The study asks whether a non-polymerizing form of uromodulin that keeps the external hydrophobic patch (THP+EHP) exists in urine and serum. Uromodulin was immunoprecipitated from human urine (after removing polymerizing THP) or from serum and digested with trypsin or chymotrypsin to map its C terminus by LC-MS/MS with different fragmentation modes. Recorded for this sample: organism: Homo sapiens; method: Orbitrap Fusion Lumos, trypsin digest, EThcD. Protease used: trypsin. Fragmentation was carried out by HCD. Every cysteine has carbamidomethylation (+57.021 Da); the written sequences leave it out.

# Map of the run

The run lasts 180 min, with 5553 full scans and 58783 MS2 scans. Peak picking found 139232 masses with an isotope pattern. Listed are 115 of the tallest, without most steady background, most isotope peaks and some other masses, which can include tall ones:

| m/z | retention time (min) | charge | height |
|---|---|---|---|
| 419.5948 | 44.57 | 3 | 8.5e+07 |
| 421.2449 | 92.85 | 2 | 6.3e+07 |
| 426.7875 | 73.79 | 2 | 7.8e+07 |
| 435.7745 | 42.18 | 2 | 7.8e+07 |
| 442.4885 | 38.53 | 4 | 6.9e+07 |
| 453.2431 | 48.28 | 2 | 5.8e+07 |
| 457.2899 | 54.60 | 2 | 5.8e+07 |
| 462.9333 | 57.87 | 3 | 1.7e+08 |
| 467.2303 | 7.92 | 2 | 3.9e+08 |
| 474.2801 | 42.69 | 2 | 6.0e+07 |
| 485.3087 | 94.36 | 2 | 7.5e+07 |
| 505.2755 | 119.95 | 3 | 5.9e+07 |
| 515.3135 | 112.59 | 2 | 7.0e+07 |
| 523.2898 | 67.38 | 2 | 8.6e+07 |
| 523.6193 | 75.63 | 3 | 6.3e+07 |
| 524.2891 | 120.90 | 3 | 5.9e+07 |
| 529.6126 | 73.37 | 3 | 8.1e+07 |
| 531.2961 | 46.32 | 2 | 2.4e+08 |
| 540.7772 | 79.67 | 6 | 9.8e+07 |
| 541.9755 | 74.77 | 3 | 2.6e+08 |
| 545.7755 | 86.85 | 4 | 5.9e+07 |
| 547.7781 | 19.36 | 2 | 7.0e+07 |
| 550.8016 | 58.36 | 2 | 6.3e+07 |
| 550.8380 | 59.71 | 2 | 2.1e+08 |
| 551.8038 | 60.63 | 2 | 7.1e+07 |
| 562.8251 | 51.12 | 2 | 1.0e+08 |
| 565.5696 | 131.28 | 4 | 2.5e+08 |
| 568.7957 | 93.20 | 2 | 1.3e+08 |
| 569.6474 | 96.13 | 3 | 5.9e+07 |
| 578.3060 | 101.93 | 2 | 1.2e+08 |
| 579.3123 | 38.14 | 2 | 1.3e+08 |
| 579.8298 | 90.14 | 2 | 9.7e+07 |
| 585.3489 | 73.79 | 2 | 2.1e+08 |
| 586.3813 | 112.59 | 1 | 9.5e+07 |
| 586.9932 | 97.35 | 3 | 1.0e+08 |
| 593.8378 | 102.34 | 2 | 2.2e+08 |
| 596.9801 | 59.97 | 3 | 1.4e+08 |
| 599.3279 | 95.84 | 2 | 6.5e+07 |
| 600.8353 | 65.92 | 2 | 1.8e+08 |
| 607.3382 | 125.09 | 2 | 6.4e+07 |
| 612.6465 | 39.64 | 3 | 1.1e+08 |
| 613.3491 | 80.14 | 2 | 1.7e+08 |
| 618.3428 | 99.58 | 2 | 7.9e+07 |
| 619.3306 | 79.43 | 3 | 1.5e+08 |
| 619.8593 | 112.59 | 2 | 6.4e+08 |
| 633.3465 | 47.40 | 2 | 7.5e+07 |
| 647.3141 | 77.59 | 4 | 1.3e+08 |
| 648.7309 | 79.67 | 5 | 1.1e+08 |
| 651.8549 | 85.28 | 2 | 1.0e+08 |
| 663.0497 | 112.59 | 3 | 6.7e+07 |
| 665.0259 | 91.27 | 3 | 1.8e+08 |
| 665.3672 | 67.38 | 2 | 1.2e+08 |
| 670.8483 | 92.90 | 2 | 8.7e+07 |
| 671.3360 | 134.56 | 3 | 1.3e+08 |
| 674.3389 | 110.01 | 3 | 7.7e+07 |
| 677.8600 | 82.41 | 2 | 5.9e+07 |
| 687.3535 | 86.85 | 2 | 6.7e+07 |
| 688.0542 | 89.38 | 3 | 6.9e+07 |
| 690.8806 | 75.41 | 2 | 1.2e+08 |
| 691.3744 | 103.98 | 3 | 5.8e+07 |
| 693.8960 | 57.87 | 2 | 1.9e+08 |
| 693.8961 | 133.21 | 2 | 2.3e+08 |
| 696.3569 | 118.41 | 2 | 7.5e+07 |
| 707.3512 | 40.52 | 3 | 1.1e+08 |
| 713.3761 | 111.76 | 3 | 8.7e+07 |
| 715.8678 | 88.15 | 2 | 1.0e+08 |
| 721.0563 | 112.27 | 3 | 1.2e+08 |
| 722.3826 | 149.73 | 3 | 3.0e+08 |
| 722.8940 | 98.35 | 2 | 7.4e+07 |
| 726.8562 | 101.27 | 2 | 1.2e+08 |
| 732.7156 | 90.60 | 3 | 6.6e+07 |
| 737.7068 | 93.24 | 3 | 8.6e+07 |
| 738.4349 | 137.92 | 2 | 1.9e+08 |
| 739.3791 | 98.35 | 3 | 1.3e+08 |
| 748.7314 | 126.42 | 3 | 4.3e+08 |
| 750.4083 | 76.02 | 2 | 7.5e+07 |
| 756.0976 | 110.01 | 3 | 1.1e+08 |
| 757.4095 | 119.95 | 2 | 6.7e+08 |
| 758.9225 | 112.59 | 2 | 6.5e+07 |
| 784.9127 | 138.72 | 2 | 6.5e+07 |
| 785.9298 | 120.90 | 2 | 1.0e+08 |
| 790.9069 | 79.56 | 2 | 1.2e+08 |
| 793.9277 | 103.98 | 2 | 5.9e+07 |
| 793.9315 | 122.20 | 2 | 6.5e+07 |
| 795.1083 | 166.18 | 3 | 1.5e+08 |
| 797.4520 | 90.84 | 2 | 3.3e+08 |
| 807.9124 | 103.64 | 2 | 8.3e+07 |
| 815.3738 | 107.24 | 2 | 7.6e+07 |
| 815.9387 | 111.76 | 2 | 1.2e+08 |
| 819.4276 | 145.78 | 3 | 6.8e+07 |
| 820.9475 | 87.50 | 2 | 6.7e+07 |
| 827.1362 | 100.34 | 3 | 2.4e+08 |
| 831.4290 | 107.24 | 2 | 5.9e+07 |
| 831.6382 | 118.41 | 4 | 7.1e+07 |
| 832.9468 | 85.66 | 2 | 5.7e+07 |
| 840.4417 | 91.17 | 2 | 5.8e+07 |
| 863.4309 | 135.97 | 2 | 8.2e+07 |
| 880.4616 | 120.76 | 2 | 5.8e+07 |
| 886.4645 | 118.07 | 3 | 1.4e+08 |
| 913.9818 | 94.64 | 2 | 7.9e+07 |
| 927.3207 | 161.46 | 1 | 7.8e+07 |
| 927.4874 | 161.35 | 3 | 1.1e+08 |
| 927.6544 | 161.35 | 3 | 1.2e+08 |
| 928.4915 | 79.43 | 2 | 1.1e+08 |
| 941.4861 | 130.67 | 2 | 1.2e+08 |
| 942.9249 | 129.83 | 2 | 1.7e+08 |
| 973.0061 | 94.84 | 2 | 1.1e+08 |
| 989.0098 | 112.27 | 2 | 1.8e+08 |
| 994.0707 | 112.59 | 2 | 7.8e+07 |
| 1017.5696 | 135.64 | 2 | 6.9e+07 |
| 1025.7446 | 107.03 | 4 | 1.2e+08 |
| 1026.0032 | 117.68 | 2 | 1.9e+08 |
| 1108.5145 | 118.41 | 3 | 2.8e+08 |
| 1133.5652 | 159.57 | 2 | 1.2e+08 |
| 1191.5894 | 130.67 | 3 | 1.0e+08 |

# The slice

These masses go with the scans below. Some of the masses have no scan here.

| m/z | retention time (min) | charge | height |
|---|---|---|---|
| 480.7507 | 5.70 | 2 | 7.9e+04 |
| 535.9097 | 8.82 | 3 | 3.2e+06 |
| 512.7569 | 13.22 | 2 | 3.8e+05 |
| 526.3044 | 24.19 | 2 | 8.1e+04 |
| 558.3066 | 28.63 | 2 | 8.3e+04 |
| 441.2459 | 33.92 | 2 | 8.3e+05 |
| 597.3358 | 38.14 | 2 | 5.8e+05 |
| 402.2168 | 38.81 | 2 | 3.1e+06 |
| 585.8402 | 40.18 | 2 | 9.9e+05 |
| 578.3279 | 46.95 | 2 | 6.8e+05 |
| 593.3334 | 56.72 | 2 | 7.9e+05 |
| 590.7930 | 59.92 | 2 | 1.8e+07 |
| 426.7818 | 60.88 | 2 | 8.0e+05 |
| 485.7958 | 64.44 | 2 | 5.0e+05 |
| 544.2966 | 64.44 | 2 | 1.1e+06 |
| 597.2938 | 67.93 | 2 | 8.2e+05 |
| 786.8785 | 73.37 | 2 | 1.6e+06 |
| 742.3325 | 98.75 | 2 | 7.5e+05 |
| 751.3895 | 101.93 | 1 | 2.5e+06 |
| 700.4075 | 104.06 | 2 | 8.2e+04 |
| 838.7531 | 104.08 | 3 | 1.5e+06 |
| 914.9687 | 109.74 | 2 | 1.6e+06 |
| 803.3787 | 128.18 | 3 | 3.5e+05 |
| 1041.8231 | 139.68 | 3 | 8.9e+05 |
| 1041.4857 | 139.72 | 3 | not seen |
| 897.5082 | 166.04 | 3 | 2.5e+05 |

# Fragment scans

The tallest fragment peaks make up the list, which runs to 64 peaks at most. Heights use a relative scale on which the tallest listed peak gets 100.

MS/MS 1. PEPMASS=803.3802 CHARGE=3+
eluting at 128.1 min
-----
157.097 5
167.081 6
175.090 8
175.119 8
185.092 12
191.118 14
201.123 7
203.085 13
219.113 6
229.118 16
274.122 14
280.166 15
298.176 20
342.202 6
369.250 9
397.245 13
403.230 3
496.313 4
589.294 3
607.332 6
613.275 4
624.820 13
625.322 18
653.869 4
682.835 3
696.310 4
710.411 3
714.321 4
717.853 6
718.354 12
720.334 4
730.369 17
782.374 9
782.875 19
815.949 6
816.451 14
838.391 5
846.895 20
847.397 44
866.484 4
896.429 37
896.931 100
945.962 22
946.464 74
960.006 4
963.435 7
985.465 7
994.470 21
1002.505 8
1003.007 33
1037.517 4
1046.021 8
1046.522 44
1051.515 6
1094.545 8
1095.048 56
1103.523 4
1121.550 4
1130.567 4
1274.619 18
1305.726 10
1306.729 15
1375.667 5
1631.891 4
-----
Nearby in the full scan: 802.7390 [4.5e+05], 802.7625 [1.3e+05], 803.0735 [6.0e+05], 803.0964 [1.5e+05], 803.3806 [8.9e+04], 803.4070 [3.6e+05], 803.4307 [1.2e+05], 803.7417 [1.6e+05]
Interpreted peaks: y1 +R (175.119), y3 +LD (403.230), y5 +AD (589.294), y6 +M (720.334), y8 +GW (963.435), y11 +PTI (1274.619), y12 +T (1375.667), y14++ +YH (838.391), y18++ (994.470), y20++ +AF (1103.523), b2 +AM (203.085), b3 +A (274.122), y18-H2O++ (985.465), a2 (175.090)
Call: AMAFPASGYHTPTIGWMADLDR
Assignment confidence: near certain
Could also be: -

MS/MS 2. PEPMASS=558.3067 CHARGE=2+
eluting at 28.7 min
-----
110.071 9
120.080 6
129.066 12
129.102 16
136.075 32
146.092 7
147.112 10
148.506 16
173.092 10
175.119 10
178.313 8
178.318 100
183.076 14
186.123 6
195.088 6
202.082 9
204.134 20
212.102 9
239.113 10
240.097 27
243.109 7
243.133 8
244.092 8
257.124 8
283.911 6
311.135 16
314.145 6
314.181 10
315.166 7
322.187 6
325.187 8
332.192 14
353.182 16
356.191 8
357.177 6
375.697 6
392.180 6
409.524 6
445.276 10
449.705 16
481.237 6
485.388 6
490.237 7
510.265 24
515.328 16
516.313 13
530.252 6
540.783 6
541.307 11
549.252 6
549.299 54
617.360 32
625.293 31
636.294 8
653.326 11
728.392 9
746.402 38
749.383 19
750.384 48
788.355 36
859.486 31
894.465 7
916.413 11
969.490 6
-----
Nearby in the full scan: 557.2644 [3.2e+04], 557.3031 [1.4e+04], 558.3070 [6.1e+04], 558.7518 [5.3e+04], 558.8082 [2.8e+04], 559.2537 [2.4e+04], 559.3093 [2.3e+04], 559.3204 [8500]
Interpreted peaks: y1 +K (147.112), y2 +G (204.134), y3 +Q (332.192), y4 +L (445.276), y5 +A (516.313), y6 +T (617.360), y7 +E (746.402), y8 +I (859.486), b2 +QQ (257.124), b9 (969.490), y1-H2O (129.102), y2-H2O (186.123), y3-H2O (314.181), y3-NH3 (315.166), y7-H2O (728.392), b2-H2O (239.113), b2-NH3 (240.097), b3-NH3 (353.182), b4-H2O (481.237), b6-H2O (653.326), b8-H2O (894.465), prec-H2O++ (549.299)
Call: QQIETALQGK
Assignment confidence: near certain
Could also be: -

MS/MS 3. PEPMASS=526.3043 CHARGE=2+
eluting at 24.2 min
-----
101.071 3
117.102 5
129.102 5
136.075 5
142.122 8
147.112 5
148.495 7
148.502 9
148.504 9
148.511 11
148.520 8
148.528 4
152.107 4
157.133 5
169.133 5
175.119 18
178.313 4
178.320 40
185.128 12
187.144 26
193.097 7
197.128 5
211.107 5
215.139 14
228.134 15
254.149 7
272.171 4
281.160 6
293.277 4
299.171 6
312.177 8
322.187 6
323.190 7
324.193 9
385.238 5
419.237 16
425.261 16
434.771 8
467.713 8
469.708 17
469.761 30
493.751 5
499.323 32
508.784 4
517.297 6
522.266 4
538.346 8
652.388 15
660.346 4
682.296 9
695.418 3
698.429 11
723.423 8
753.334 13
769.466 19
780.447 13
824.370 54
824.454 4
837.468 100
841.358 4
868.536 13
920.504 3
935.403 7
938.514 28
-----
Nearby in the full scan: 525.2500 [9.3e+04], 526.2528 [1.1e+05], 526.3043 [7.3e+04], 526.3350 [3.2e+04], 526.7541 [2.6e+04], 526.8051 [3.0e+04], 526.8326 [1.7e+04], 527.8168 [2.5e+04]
Interpreted peaks: none made
Call: unassigned

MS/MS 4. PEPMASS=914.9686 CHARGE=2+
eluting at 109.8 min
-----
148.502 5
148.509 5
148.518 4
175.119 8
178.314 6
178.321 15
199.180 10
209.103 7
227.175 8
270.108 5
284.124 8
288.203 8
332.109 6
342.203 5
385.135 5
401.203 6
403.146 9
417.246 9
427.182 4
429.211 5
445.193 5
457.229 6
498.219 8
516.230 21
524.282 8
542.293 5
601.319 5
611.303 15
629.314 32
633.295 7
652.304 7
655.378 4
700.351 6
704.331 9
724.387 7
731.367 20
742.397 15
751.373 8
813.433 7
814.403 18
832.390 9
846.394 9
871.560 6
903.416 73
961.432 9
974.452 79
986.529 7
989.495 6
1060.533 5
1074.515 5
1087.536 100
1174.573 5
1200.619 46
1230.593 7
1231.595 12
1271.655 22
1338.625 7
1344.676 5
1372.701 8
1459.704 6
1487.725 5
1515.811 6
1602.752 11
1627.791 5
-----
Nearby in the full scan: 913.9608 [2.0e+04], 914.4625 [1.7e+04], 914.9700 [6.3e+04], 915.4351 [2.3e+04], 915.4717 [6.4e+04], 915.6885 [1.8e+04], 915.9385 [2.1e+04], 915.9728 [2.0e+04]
Interpreted peaks: y1 +R (175.119), y2 +L (288.203), y3 +E (417.246), y6 +QAD (731.367), y7 +D (846.394), y8 +G (903.416), y9 +A (974.452), y10 +L (1087.536), y11 +I (1200.619), y12 +A (1271.655), y13 +T (1372.701), y14 +D (1487.725), y15 +D (1602.752), b2 +LL (227.175), b3 +D (342.203), b4 +D (457.229), b6 +TA (629.314), b7 +I (742.397), b6-H2O (611.303), b7-H2O (724.387), a2 (199.180), a6 (601.319), int(DDT) (332.109), int(DTAI) (401.203), int(DDTA) (403.146), int(LDDT) (445.193)
Call: LLDDTAILAGDQADELR
Assignment confidence: near certain
Could also be: -

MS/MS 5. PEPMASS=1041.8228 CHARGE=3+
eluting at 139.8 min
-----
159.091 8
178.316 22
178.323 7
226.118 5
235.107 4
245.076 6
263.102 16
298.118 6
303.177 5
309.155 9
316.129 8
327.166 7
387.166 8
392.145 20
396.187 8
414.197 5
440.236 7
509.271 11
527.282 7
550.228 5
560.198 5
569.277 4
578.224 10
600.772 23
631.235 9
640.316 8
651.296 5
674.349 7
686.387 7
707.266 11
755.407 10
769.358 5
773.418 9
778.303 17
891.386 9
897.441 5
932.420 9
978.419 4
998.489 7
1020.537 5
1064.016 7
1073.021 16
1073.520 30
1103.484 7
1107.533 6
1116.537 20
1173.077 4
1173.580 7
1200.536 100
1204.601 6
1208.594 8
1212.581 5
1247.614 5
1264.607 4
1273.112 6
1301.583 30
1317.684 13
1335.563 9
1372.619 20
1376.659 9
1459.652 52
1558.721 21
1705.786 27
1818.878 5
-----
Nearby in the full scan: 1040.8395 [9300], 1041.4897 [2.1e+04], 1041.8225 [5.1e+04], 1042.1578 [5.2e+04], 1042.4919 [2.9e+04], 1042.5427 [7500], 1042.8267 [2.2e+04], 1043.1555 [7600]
Interpreted peaks: y3 +AGR (303.177), y4 +H (440.236), y5 +E (569.277), y6 +A (640.316), y7 +E (769.358), y8 +Y (932.420), y10 +GN (1103.484), y11 +P (1200.536), y11++ (600.772), y12 +T (1301.583), y12++ (651.296), y13 +A (1372.619), y14 +S (1459.652), y15 +V (1558.721), y16 +F (1705.786), y17 +I (1818.878), y20++ +PQT (1073.021), y21++ +S (1116.537), y22++ +I (1173.077), y23++ +A (1208.594), y24++ +E (1273.112), b2 +FD (263.102), b3 +E (392.145), b4 +W (578.224), b5 +E (707.266), b6 +A (778.303), b7 +I (891.386), b8 +S (978.419), y20-H2O++ (1064.016), y21-H2O++ (1107.533), y24-NH3++ (1264.607), a2 (235.107), a4 (550.228), int(PQ) (226.118), int(DE) (245.076), int(EW-H2O) (298.118), int(PQT-H2O) (309.155), int(EW) (316.129), int(PQT) (327.166), int(WEA) (387.166), int(SPQT) (414.197), int(DEWE) (560.198), int(PQTIFV) (686.387), W immonium (159.091), y20++ M+1 (1073.520), y22++ M+1 (1173.580)
Call: FDEWEAISPQTIFVSATPGNYEAEHAGR with an M+1 precursor
Assignment confidence: near certain
Could also be: -

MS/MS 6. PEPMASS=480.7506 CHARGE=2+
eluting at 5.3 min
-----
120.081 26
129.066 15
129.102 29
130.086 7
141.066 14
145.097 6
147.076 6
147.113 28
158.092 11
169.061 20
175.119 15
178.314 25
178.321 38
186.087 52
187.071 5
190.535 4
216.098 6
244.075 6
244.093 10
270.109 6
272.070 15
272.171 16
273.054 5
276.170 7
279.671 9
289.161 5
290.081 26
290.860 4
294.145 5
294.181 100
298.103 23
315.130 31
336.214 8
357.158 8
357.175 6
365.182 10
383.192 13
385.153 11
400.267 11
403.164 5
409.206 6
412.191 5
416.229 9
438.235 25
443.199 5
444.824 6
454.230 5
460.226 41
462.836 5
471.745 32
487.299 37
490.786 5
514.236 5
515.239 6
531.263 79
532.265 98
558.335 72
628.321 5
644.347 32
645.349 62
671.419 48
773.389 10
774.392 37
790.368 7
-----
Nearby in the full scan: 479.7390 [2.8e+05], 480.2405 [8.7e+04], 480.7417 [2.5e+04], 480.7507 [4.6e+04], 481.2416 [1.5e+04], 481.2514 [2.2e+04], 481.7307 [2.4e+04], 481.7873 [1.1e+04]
Interpreted peaks: y1 +R (175.119), y2 +P (272.171), y3 +K (400.267), y4 +S (487.299), y5 +A (558.335), y5++ (279.671), y6 +I (671.419), y6++ (336.214), y7++ +C (416.229), b2 +EC (290.081), b3 +I (403.164), y1-NH3 (158.092), b2-H2O (272.070), b3-H2O (385.153), prec-H2O++ (471.745)
Call: ECIASKPR
Assignment confidence: near certain
Could also be: -
Probable co-eluting peptide: ANELAGNNR/2 at m/z 479.74, with b2 (186.087), y2 (289.161), b3 (315.130), y4 (460.226), y5 (531.263), y6 (644.347), y7 (773.389)

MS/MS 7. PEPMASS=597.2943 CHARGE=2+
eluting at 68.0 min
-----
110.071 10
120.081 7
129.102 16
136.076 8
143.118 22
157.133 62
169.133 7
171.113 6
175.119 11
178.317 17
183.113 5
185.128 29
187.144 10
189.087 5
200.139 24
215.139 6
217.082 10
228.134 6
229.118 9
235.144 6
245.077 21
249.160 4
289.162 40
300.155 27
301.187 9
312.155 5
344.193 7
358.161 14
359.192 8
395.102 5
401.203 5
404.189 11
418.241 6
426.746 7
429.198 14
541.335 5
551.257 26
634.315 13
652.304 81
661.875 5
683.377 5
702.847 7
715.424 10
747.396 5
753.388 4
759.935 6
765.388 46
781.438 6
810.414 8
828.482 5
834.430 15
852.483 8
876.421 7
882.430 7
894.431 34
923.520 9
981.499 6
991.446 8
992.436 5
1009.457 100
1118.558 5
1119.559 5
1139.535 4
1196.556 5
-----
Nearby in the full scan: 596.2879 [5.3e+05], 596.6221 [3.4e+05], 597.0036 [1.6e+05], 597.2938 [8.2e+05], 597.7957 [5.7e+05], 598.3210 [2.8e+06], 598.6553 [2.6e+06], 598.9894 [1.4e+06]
Interpreted peaks: y1 +R (175.119), y2 +N (289.162), y3 +D (404.189), y4 +F (551.257), y5 +T (652.304), y6 +L (765.388), y7 +E (894.431), y8 +D (1009.457), b2 +AL (185.128), b3 +D (300.155), b4 +E (429.198), y7-H2O (876.421), y8-H2O (991.446), y8-NH3 (992.436), a2 (157.133), a4 (401.203), int(LT-CO) (187.144), int(LT) (215.139), int(DE-CO) (217.082), int(LD) (229.118), int(DE) (245.077), int(LDE) (358.161), F immonium (120.081)
Call: ALDELTFDNR
Assignment confidence: near certain
Could also be: -

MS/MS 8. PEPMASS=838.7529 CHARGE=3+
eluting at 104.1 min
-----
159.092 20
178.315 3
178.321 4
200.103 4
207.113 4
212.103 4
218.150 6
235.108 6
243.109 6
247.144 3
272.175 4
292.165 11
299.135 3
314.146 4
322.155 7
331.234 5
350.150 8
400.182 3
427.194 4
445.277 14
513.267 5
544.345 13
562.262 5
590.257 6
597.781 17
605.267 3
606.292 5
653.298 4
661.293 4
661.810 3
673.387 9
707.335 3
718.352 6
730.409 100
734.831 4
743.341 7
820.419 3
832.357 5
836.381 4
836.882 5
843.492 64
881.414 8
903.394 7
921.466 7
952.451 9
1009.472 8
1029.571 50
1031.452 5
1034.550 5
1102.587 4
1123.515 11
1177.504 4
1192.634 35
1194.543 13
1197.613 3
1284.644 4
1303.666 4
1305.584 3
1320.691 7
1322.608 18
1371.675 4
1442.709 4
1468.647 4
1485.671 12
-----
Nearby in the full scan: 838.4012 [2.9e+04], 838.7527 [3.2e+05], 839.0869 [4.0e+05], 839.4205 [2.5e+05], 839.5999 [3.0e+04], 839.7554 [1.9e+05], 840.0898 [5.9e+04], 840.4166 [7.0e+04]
Interpreted peaks: y2 +AK (218.150), y3 +L (331.234), y4 +N (445.277), y5 +V (544.345), y6 +E (673.387), y7 +G (730.409), y8 +L (843.492), y9 +W (1029.571), y10 +Y (1192.634), y11 +Q (1320.691), b2 +KY (292.165), b6 (718.352), b7 +Y (881.414), b8 +A (952.451), b9 +G (1009.472), b10 +N (1123.515), b10++ (562.262), b11 +A (1194.543), b11++ (597.781), b12 +Q (1322.608), b12++ (661.810), b13 +Y (1485.671), b13++ (743.341), b14++ +W (836.381), y11-NH3 (1303.666), b12-NH3 (1305.584), b12-NH3++ (653.298), b13-NH3 (1468.647), b13-NH3++ (734.831), int(AQ) (200.103), int(YA-CO) (207.113), int(PN) (212.103), int(YA) (235.108), int(AGN) (243.109), int(PNS) (299.135), int(NAQ) (314.146), int(YW-CO) (322.155), int(YW) (350.150), int(GEVN) (400.182), int(PNSQ) (427.194), int(PNSQY) (590.257), int(PNSQYA) (661.293), W immonium (159.092), b14++ M+1 (836.882)
Call: KYPNSQYAGNAQYWLGEVNLAK
Assignment confidence: near certain
Could also be: -

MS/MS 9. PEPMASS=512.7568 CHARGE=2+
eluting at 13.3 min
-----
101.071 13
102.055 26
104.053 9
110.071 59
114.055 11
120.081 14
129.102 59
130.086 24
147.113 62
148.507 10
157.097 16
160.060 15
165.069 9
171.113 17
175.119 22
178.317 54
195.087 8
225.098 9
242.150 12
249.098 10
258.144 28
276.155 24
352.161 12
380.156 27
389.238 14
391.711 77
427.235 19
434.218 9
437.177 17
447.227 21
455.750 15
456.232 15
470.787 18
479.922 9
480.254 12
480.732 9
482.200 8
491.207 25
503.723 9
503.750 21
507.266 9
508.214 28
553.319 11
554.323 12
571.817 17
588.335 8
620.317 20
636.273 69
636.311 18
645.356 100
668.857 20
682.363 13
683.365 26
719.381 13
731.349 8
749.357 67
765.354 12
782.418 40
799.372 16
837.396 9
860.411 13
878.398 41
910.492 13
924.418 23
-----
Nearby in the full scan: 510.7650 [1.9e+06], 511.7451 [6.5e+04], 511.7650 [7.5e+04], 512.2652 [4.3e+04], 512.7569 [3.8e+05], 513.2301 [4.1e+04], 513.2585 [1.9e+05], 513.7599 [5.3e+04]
Interpreted peaks: none made
Call: unknown

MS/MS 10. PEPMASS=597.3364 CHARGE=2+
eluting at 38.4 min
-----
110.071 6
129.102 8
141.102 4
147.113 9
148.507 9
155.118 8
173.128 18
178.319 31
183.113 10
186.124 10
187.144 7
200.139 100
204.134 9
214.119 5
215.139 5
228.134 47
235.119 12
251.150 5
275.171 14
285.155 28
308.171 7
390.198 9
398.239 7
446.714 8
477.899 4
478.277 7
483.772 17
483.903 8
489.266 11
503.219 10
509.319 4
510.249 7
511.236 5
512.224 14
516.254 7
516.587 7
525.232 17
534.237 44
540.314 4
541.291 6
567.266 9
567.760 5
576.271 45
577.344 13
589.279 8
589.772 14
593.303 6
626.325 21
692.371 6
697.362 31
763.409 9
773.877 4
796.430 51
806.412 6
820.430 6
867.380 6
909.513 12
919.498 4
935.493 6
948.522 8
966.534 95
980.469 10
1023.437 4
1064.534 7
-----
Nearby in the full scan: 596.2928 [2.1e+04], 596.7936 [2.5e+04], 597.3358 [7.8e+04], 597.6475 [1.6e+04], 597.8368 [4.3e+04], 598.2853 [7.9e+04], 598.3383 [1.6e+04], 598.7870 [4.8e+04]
Interpreted peaks: y1 +K (147.113), y2 +G (204.134), y3 +A (275.171), y4 +D (390.198), y5 +V (489.266), y6 +H (626.325), y7 +A (697.362), y8 +V (796.430), y9 +I (909.513), y10 +G (966.534), y10++ (483.772), y11++ +I (540.314), b2 +NI (228.134), b3 +G (285.155), b4 +I (398.239), b9 (919.498), y1-H2O (129.102), y2-H2O (186.124), y10-H2O (948.522), a2 (200.139), int(VAH) (308.171), H immonium (110.071)
Call: NIGIVAHVDAGK
Assignment confidence: near certain
Could also be: -

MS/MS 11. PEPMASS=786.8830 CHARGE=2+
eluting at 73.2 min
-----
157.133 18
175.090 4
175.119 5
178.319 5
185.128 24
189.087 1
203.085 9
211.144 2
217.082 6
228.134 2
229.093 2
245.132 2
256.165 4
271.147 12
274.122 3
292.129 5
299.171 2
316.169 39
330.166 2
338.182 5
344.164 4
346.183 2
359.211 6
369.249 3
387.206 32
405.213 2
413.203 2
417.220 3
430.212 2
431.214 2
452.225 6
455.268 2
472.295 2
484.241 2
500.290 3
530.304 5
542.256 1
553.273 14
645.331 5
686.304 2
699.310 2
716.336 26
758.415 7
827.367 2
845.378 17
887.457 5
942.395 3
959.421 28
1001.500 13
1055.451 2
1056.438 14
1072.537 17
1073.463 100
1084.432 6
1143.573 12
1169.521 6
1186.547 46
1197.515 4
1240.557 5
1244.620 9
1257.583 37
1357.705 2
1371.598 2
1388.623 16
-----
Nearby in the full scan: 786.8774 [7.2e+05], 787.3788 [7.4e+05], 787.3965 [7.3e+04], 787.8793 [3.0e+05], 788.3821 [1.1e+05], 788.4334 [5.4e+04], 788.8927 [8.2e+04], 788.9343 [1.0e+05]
Interpreted peaks: y1 +R (175.119), y2 +Y (338.182), y3 +N (452.225), y4 +T (553.273), y5 +Y (716.336), y6 +E (845.378), y7 +N (959.421), y8 +N (1073.463), y9 +I (1186.547), y10 +A (1257.583), y11 +M (1388.623), b2 +AL (185.128), b3 +M (316.169), b4 +A (387.206), b5 +I (500.290), y5-NH3 (699.310), y6-H2O (827.367), y7-NH3 (942.395), y8-H2O (1055.451), y8-NH3 (1056.438), y9-NH3 (1169.521), y10-NH3 (1240.557), y11-NH3 (1371.598), y11-NH3++ (686.304), a2 (157.133), a4 (359.211), a5 (472.295), int(MA-CO) (175.090), int(MA) (203.085), int(IN) (228.134), int(NN) (229.093), int(LM) (245.132), int(AIN) (299.171), int(MAIN) (430.212)
Call: ALMAINNEYTNYR
Assignment confidence: very likely
Could also be: -
Probable co-eluting peptide: SELTAANELDLANGR/2 at m/z 787.40, with b2 (217.082), b3 (330.166), y3 (346.183), y4 (417.220), b4 (431.214), y5 (530.304), y6 (645.331), y7 (758.415), y8 (887.457), y9 (1001.500), y10 (1072.537), y11 (1143.573), y12 (1244.620), y13 (1357.705)

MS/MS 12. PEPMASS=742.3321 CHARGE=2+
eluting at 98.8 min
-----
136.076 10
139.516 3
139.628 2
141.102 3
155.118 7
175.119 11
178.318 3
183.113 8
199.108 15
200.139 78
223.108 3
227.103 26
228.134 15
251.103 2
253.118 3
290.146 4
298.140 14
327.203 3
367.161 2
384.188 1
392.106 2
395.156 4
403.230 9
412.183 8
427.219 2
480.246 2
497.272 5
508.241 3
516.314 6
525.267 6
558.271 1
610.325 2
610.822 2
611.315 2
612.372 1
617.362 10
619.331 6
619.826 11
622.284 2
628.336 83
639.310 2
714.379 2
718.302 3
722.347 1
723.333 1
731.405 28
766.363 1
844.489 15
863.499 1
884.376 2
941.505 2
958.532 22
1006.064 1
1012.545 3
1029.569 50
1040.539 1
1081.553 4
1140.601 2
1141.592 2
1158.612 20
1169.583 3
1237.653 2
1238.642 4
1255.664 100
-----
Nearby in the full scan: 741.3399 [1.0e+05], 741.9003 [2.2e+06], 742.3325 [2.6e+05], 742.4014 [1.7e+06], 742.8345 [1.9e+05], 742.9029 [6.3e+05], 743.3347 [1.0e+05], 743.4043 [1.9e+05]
Interpreted peaks: y2 +YA (253.118), y7 (766.363), b2 +NL (228.134), b3 +V (327.203), b5 +CA (558.271), b6 +C (718.302), b8-H2O (884.376), a2 (200.139), Y immonium (136.076)
Call: NLVCACPSIESYA
Assignment confidence: toss-up
Could also be: NLVCACPSLESYA (toss-up)
The sequence fits with Ile and with Leu.
Probable co-eluting peptide: NIPEANLNTILDR/2 at m/z 741.90, with y1 (175.119), y2 (290.146), y3 (403.230), y4 (516.314), b5 (525.267), y5 (617.362), b6 (639.310), y6 (731.405), y7 (844.489), y8 (958.532), y9 (1029.569), y10 (1158.612), y11 (1255.664)

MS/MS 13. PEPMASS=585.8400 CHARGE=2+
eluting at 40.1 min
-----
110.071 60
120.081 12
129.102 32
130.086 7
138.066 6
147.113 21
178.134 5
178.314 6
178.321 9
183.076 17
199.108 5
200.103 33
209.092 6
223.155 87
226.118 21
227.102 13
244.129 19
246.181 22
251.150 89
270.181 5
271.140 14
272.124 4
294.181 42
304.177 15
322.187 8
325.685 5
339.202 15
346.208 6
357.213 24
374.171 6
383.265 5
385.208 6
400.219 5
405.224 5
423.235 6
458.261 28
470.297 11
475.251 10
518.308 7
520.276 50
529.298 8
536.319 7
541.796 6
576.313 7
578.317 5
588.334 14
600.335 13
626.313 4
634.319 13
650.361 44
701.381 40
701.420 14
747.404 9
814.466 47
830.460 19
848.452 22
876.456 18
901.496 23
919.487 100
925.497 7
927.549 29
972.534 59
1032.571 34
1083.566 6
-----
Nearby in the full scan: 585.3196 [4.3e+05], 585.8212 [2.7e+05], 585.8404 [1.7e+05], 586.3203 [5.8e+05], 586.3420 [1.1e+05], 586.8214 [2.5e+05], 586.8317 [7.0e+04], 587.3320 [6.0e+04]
Interpreted peaks: y1 +K (147.113), y2 +V (246.181), y4 +PD (458.261), y5 +A (529.298), y6 +A (600.335), y7 +T (701.381), y8 +L (814.466), y9 +L (927.549), b2 +DK (244.129), b3 +L (357.213), b4 +L (470.297), b9 (925.497), y1-H2O (129.102), y1-NH3 (130.086), b2-H2O (226.118), b2-NH3 (227.102), b3-H2O (339.202)
Call: DKLLTAAPDVK
Assignment confidence: near certain
Could also be: -
Probable co-eluting peptide: HLATINPEFK/2 at m/z 585.32, with b2 (251.150), y2 (294.181), b3 (322.187), b4 (423.235), y4 (520.276), b5 (536.319), y5 (634.319), b6 (650.361), y6 (747.404), y7 (848.452), b8 (876.456), y8 (919.487), y9 (1032.571)

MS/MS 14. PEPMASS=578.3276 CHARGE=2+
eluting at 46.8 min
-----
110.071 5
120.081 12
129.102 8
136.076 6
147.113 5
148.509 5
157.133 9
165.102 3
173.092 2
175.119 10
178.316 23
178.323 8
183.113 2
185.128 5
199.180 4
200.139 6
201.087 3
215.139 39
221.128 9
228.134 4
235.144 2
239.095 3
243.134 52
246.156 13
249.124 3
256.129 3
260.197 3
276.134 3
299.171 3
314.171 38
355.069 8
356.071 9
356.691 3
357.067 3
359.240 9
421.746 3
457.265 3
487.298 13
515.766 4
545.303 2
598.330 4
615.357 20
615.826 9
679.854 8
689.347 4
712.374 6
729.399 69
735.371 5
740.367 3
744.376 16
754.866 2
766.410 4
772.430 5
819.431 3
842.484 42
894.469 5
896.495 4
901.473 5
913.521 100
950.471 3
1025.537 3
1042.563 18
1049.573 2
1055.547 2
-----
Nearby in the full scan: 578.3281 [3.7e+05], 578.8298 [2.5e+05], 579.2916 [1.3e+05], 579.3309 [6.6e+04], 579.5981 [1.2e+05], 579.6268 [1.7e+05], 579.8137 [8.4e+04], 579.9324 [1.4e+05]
Interpreted peaks: y1 +R (175.119), y2 +A (246.156), y3 +L (359.240), y4 +Q (487.298), y5 +Q (615.357), y6 +N (729.399), y7 +L (842.484), y7++ (421.746), y8 +A (913.521), y8++ (457.265), y9 +E (1042.563), b2 +LE (243.134), b3 +A (314.171), y5-NH3 (598.330), y6-NH3 (712.374), y6-NH3++ (356.691), y8-NH3 (896.495), y9-NH3 (1025.537), a2 (215.139), int(AL-CO) (157.133), int(EA-CO) (173.092), int(AL) (185.128), int(LN-CO) (200.139), int(EA) (201.087), int(LN) (228.134), int(ALN) (299.171)
Call: LEALNQQLAR
Assignment confidence: near certain
Could also be: -

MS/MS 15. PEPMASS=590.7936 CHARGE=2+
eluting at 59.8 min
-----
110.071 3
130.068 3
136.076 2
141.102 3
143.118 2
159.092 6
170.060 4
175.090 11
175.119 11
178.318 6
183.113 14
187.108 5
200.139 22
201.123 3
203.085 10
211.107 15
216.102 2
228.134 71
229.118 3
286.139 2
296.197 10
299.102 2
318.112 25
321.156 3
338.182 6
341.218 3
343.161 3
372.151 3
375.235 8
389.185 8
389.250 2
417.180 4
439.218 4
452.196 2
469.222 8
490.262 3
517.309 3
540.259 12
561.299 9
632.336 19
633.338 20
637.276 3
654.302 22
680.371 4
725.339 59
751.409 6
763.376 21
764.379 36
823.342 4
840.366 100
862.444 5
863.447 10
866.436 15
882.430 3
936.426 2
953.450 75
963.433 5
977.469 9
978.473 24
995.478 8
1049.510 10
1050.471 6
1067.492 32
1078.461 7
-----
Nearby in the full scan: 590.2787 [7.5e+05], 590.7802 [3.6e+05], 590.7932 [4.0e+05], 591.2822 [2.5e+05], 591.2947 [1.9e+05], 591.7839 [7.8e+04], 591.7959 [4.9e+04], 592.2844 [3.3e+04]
Interpreted peaks: y1 +R (175.119), y2 +Y (338.182), y3 +M (469.222), y4 +A (540.259), y5 +N (654.302), y6 +A (725.339), y7 +D (840.366), y8 +I (953.450), y9 +N (1067.492), b2 +IN (228.134), b3 +I (341.218), y2-NH3 (321.156), y3-NH3 (452.196), y5-NH3 (637.276), y7-NH3 (823.342), y8-NH3 (936.426), y9-NH3 (1050.471), b2-NH3 (211.107), b4-NH3 (439.218), a2 (200.139), int(ID-CO) (201.123), int(ID) (229.118), int(NID) (343.161), int(DANA) (372.151), Y immonium (136.076)
Call: INIDANAMYR
Assignment confidence: near certain
Could also be: -
Probable co-eluting peptide: MADVMAADLSR/2 at m/z 590.28, with b2 (203.085), b3 (318.112), y3 (375.235), b4 (417.180), y4 (490.262), y5 (561.299), y6 (632.336), y7 (763.376), y8 (862.444), y9 (977.469)

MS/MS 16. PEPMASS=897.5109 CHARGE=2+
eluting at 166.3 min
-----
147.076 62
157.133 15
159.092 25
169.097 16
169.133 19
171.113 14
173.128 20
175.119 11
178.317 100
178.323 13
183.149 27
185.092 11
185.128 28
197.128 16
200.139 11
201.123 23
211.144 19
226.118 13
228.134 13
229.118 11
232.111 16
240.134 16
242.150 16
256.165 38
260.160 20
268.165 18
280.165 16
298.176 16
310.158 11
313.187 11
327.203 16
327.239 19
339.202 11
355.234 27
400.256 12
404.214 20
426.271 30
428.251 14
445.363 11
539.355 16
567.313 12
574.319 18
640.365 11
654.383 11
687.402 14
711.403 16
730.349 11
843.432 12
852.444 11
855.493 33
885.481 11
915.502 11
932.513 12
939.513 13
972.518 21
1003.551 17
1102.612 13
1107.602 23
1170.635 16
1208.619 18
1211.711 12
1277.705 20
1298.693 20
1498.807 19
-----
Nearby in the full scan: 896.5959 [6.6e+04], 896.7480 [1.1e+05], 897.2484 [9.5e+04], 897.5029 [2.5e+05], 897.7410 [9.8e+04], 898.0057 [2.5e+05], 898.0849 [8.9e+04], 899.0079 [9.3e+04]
Interpreted peaks: y1 +Q (147.076), y2 +L (260.160), y4 +SG (404.214), y6 +GL (574.319), y7 +L (687.402), y9 +PA (855.493), b2 +AL (185.128), b3 +A (256.165), b4 +V (355.234), b5 +A (426.271), b6 +L (539.355), b7 +D (654.383), b8 +G (711.403), b10 +ID (939.513), b12 +PA (1107.602), b14 +LG (1277.705), y2-H2O (242.150), a2 (157.133), a4 (327.239), int(PALG) (339.202)
Call: ALAVALDGIDPALGLSGLQ
Assignment confidence: very likely
Could also be: -

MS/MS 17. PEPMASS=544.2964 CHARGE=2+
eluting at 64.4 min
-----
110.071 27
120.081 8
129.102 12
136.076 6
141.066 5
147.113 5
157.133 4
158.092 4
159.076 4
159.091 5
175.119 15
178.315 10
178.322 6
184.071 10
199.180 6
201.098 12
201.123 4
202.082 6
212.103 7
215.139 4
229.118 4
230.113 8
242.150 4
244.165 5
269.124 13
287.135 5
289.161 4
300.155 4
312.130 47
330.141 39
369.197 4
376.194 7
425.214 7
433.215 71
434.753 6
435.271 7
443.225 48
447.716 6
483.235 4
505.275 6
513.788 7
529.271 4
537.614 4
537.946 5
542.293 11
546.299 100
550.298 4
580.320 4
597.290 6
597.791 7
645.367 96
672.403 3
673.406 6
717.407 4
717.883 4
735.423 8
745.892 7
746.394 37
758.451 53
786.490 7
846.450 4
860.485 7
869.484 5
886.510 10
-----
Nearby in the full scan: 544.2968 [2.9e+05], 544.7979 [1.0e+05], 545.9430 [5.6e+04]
Interpreted peaks: y1 +R (175.119), y2 +N (289.161), y3 +S (376.194), y4 +G (433.215), y5 +L (546.299), y6 +V (645.367), y7 +L (758.451), y8 +Q (886.510), b2 +[Carbamyl]-GT (202.082), b3 +Q (330.141), b4 +L (443.225), b5 +V (542.293), y1-NH3 (158.092), y5-NH3 (529.271), y8-NH3 (869.484), y8-H2O++ (434.753), b2-H2O (184.071), b3-H2O (312.130), b4-H2O (425.214), int(TQ-H2O) (212.103), int(TQ) (230.113), int(QL) (242.150)
Call: [Carbamyl]-GTQLVLGSNR
Assignment confidence: very likely
Could also be: -

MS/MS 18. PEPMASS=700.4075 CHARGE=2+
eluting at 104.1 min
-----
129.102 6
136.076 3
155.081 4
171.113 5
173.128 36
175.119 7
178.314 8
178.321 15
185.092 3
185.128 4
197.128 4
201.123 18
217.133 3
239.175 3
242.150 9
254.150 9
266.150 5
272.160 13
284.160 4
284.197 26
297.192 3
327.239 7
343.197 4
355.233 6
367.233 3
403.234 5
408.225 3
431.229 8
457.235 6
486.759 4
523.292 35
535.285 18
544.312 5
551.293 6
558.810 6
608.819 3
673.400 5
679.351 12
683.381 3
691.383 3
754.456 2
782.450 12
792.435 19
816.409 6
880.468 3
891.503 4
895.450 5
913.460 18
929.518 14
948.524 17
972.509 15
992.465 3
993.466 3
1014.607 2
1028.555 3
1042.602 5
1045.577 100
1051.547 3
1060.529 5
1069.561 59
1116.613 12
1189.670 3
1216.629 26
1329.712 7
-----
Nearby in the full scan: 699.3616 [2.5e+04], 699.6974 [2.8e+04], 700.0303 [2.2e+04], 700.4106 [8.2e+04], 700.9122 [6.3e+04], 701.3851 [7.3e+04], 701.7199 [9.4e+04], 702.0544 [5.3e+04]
Interpreted peaks: y1 +R (175.119), y4 +TFQ (551.293), y5 +Q (679.351), y6 +L (792.435), y7 +V (891.503), y8 +G (948.524), y9 +P (1045.577), y9++ (523.292), y10 +A (1116.613), y10++ (558.810), b2 +LG (171.113), b3 +I (284.197), b4 +A (355.233), y9-NH3 (1028.555), a4 (327.239), int(GIA) (242.150), int(PGV) (254.150), int(LQT) (343.197), int(PGVL) (367.233)
Call: LGIAPGVLQTFQR
Assignment confidence: near certain
Could also be: -

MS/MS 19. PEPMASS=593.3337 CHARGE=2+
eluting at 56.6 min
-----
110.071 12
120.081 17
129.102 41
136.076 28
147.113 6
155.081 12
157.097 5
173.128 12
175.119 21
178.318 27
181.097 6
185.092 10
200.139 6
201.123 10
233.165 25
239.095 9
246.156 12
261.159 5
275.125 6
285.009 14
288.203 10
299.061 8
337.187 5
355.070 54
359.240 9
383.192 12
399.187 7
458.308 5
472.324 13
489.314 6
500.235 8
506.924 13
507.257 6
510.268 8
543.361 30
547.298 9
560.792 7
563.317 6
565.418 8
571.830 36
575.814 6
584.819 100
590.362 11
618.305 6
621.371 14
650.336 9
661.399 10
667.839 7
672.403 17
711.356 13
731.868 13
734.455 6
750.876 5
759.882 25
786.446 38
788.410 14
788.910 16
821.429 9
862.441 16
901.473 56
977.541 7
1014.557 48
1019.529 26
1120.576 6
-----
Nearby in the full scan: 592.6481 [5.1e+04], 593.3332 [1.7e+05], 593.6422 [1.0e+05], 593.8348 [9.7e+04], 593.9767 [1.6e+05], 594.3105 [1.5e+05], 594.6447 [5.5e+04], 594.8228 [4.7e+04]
Interpreted peaks: y1 +R (175.119), y2 +A (246.156), y3 +L (359.240), y4 +L (472.324), y5 +A (543.361), y6 +E (672.403), y7 +N (786.446), y8 +D (901.473), y9 +L (1014.557), b3-NH3 (383.192), prec-NH3++ (584.819)
Call: [Carbamyl]-KLDNEALLAR
Assignment confidence: very likely
Could also be: -

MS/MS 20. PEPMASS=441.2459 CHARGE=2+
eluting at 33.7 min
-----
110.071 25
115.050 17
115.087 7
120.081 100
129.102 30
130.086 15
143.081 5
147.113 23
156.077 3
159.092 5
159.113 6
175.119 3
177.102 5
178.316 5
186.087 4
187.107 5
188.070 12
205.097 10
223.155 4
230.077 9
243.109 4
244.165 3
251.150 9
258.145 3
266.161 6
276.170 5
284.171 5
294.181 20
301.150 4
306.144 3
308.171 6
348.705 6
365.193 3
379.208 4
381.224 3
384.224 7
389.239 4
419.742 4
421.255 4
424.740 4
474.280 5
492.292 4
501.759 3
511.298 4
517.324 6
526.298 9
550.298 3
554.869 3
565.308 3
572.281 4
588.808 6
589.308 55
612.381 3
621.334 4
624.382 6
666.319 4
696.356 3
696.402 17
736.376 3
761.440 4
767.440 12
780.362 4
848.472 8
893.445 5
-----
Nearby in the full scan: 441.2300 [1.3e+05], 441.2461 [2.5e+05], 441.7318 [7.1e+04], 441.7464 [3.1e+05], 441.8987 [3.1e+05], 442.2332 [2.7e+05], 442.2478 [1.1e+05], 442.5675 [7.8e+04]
Interpreted peaks: y1 +K (147.113), y4 +EHL (526.298), y6 +GL (696.402), y6++ (348.705), y7 +A (767.440), y7++ (384.224), b2 +NA (186.087), b3 +G (243.109), y1-H2O (129.102), y1-NH3 (130.086), H immonium (110.071)
Call: NAGLEHLK
Assignment confidence: very likely
Could also be: NAGLELHK (long shot)
These differ by one swap of neighbours.
Probable co-eluting peptide: FGGDVSHLNLHK/3 at m/z 441.90, with b2 (205.097), y2 (284.171), y4 (511.298), y5 (624.382), y6 (761.440), y7 (848.472)

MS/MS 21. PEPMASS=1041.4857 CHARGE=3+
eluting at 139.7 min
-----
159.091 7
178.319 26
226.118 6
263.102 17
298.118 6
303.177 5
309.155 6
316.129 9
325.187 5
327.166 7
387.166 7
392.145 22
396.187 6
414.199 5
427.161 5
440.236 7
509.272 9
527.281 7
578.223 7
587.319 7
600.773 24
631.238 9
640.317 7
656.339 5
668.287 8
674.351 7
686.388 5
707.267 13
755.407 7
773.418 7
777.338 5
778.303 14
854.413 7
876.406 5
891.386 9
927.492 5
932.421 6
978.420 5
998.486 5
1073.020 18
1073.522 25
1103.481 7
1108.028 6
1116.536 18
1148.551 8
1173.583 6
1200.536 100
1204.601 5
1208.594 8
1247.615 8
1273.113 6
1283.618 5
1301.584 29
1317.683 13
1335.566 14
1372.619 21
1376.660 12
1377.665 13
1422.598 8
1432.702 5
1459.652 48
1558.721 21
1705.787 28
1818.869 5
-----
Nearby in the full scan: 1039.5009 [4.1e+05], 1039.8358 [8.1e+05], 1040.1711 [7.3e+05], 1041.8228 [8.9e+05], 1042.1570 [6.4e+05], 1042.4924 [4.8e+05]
Interpreted peaks: y3 +AGR (303.177), y4 +H (440.236), y6 +AE (640.317), y8 +YE (932.421), y10 +GN (1103.481), y11 +P (1200.536), y11++ (600.773), y12 +T (1301.584), y13 +A (1372.619), y14 +S (1459.652), y15 +V (1558.721), y16 +F (1705.787), y17 +I (1818.869), y20++ +PQT (1073.020), y21++ +S (1116.536), y23++ +AI (1208.594), y24++ +E (1273.113), b2 +FD (263.102), b3 +E (392.145), b4 +W (578.223), b5 +E (707.267), b6 +A (778.303), b7 +I (891.386), b8 +S (978.420), y21-NH3++ (1108.028), int(PQ) (226.118), int(EW-H2O) (298.118), int(PQT-H2O) (309.155), int(EW) (316.129), int(PQT) (327.166), int(WEA) (387.166), int(SPQT) (414.199), int(PQTIF) (587.319), int(PQTIFV) (686.388), W immonium (159.091), y20++ M+1 (1073.522)
Call: FDEWEAISPQTIFVSATPGNYEAEHAGR
Assignment confidence: near certain
Could also be: -

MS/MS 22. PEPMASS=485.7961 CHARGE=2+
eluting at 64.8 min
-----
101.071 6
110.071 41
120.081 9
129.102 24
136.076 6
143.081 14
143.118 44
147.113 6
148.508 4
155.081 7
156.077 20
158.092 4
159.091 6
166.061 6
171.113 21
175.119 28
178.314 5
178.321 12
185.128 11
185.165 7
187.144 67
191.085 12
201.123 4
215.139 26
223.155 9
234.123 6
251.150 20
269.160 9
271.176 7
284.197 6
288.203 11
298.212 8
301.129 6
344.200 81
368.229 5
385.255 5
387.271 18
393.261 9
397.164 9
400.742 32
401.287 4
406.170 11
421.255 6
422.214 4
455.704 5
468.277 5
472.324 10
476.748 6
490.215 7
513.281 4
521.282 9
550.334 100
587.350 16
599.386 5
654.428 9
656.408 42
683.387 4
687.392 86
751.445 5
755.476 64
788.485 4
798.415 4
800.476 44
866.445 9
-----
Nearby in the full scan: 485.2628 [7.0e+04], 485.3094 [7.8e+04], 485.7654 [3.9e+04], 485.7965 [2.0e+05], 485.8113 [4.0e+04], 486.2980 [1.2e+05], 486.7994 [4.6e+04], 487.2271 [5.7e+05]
Interpreted peaks: y1 +R (175.119), y2 +L (288.203), y3 +V (387.271), y4 +Y (550.334), y5 +H (687.392), y5++ (344.200), y6 +L (800.476), y6++ (400.742), b2 +GI (171.113), b3 +L (284.197), b4 +H (421.255), b6 +YV (683.387), y1-NH3 (158.092), y2-NH3 (271.176), a2 (143.118), a4 (393.261), int(LH-CO) (223.155), int(LH) (251.150), int(HY) (301.129), int(LHYV) (513.281), H immonium (110.071), Y immonium (136.076)
Call: GILHYVLR
Assignment confidence: near certain
Could also be: -

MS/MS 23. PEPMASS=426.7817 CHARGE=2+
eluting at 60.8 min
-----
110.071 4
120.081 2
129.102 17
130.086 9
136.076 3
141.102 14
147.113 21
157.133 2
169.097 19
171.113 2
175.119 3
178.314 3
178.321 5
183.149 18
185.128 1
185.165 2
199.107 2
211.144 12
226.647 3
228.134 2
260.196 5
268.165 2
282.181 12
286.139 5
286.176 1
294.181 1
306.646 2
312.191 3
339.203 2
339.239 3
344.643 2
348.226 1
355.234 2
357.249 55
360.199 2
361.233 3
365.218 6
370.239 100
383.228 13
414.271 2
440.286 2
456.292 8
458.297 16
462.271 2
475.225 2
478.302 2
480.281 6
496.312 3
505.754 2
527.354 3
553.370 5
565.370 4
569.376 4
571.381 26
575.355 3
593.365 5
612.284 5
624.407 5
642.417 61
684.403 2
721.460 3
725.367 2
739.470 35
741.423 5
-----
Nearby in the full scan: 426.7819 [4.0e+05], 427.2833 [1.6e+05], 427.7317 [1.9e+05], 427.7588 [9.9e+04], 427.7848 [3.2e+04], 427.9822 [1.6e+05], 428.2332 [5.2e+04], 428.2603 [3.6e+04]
Interpreted peaks: y1 +K (147.113), y2 +L (260.196), y3 +P (357.249), y4 +T (458.297), y5 +L (571.381), y6 +A (642.417), y7 +P (739.470), y7++ (370.239), b2 +LP (211.144), b3 +A (282.181), b5 +LT (496.312), b6 +P (593.365), y1-H2O (129.102), y1-NH3 (130.086), y3-H2O (339.239), y4-H2O (440.286), y5-H2O (553.370), y6-H2O (624.407), y7-H2O (721.460), y7-H2O++ (361.233), b5-H2O (478.302), b6-H2O (575.355), a2 (183.149), a6 (565.370), int(PA-CO) (141.102), int(AL-CO) (157.133), int(PA) (169.097), int(TP-CO) (171.113), int(AL) (185.128), int(TP) (199.107), int(ALT-H2O) (268.165), int(ALT) (286.176), int(LTP-H2O) (294.181), int(LTP) (312.191), int(PALT) (383.228), int(PALTP) (480.281)
Call: LPALTPLK
Assignment confidence: near certain
Could also be: -
Probable co-eluting peptide: IVKDEIGDILHDNAR/4 at m/z 427.73, with y1 (175.119), y3 (360.199), y4 (475.225), y5 (612.284), y6 (725.367)

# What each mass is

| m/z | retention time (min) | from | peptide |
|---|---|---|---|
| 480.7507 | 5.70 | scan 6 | ECIASKPR |
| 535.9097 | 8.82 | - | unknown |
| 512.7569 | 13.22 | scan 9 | unknown |
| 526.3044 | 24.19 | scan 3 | unknown |
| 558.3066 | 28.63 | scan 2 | QQIETALQGK |
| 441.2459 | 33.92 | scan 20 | NAGLEHLK |
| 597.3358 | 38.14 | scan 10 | NIGIVAHVDAGK |
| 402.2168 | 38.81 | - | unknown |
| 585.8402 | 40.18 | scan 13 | DKLLTAAPDVK |
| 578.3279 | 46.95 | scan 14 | LEALNQQLAR |
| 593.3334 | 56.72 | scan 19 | [Carbamyl]-KLDNEALLAR |
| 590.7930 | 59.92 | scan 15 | INIDANAMYR |
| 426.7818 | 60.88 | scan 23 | LPALTPLK |
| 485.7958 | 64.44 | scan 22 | GILHYVLR |
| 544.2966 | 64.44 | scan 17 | [Carbamyl]-GTQLVLGSNR |
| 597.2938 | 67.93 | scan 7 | ALDELTFDNR |
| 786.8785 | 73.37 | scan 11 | ALMAINNEYTNYR |
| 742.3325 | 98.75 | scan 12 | NLVCACPSIESYA (I or L uncertain) |
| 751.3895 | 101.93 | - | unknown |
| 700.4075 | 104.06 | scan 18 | LGIAPGVLQTFQR |
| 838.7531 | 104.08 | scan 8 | KYPNSQYAGNAQYWLGEVNLAK |
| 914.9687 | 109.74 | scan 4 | LLDDTAILAGDQADELR |
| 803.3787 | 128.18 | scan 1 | AMAFPASGYHTPTIGWMADLDR |
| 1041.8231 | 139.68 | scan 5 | FDEWEAISPQTIFVSATPGNYEAEHAGR with an M+1 precursor |
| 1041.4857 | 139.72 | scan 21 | FDEWEAISPQTIFVSATPGNYEAEHAGR |
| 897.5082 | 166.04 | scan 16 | ALAVALDGIDPALGLSGLQ |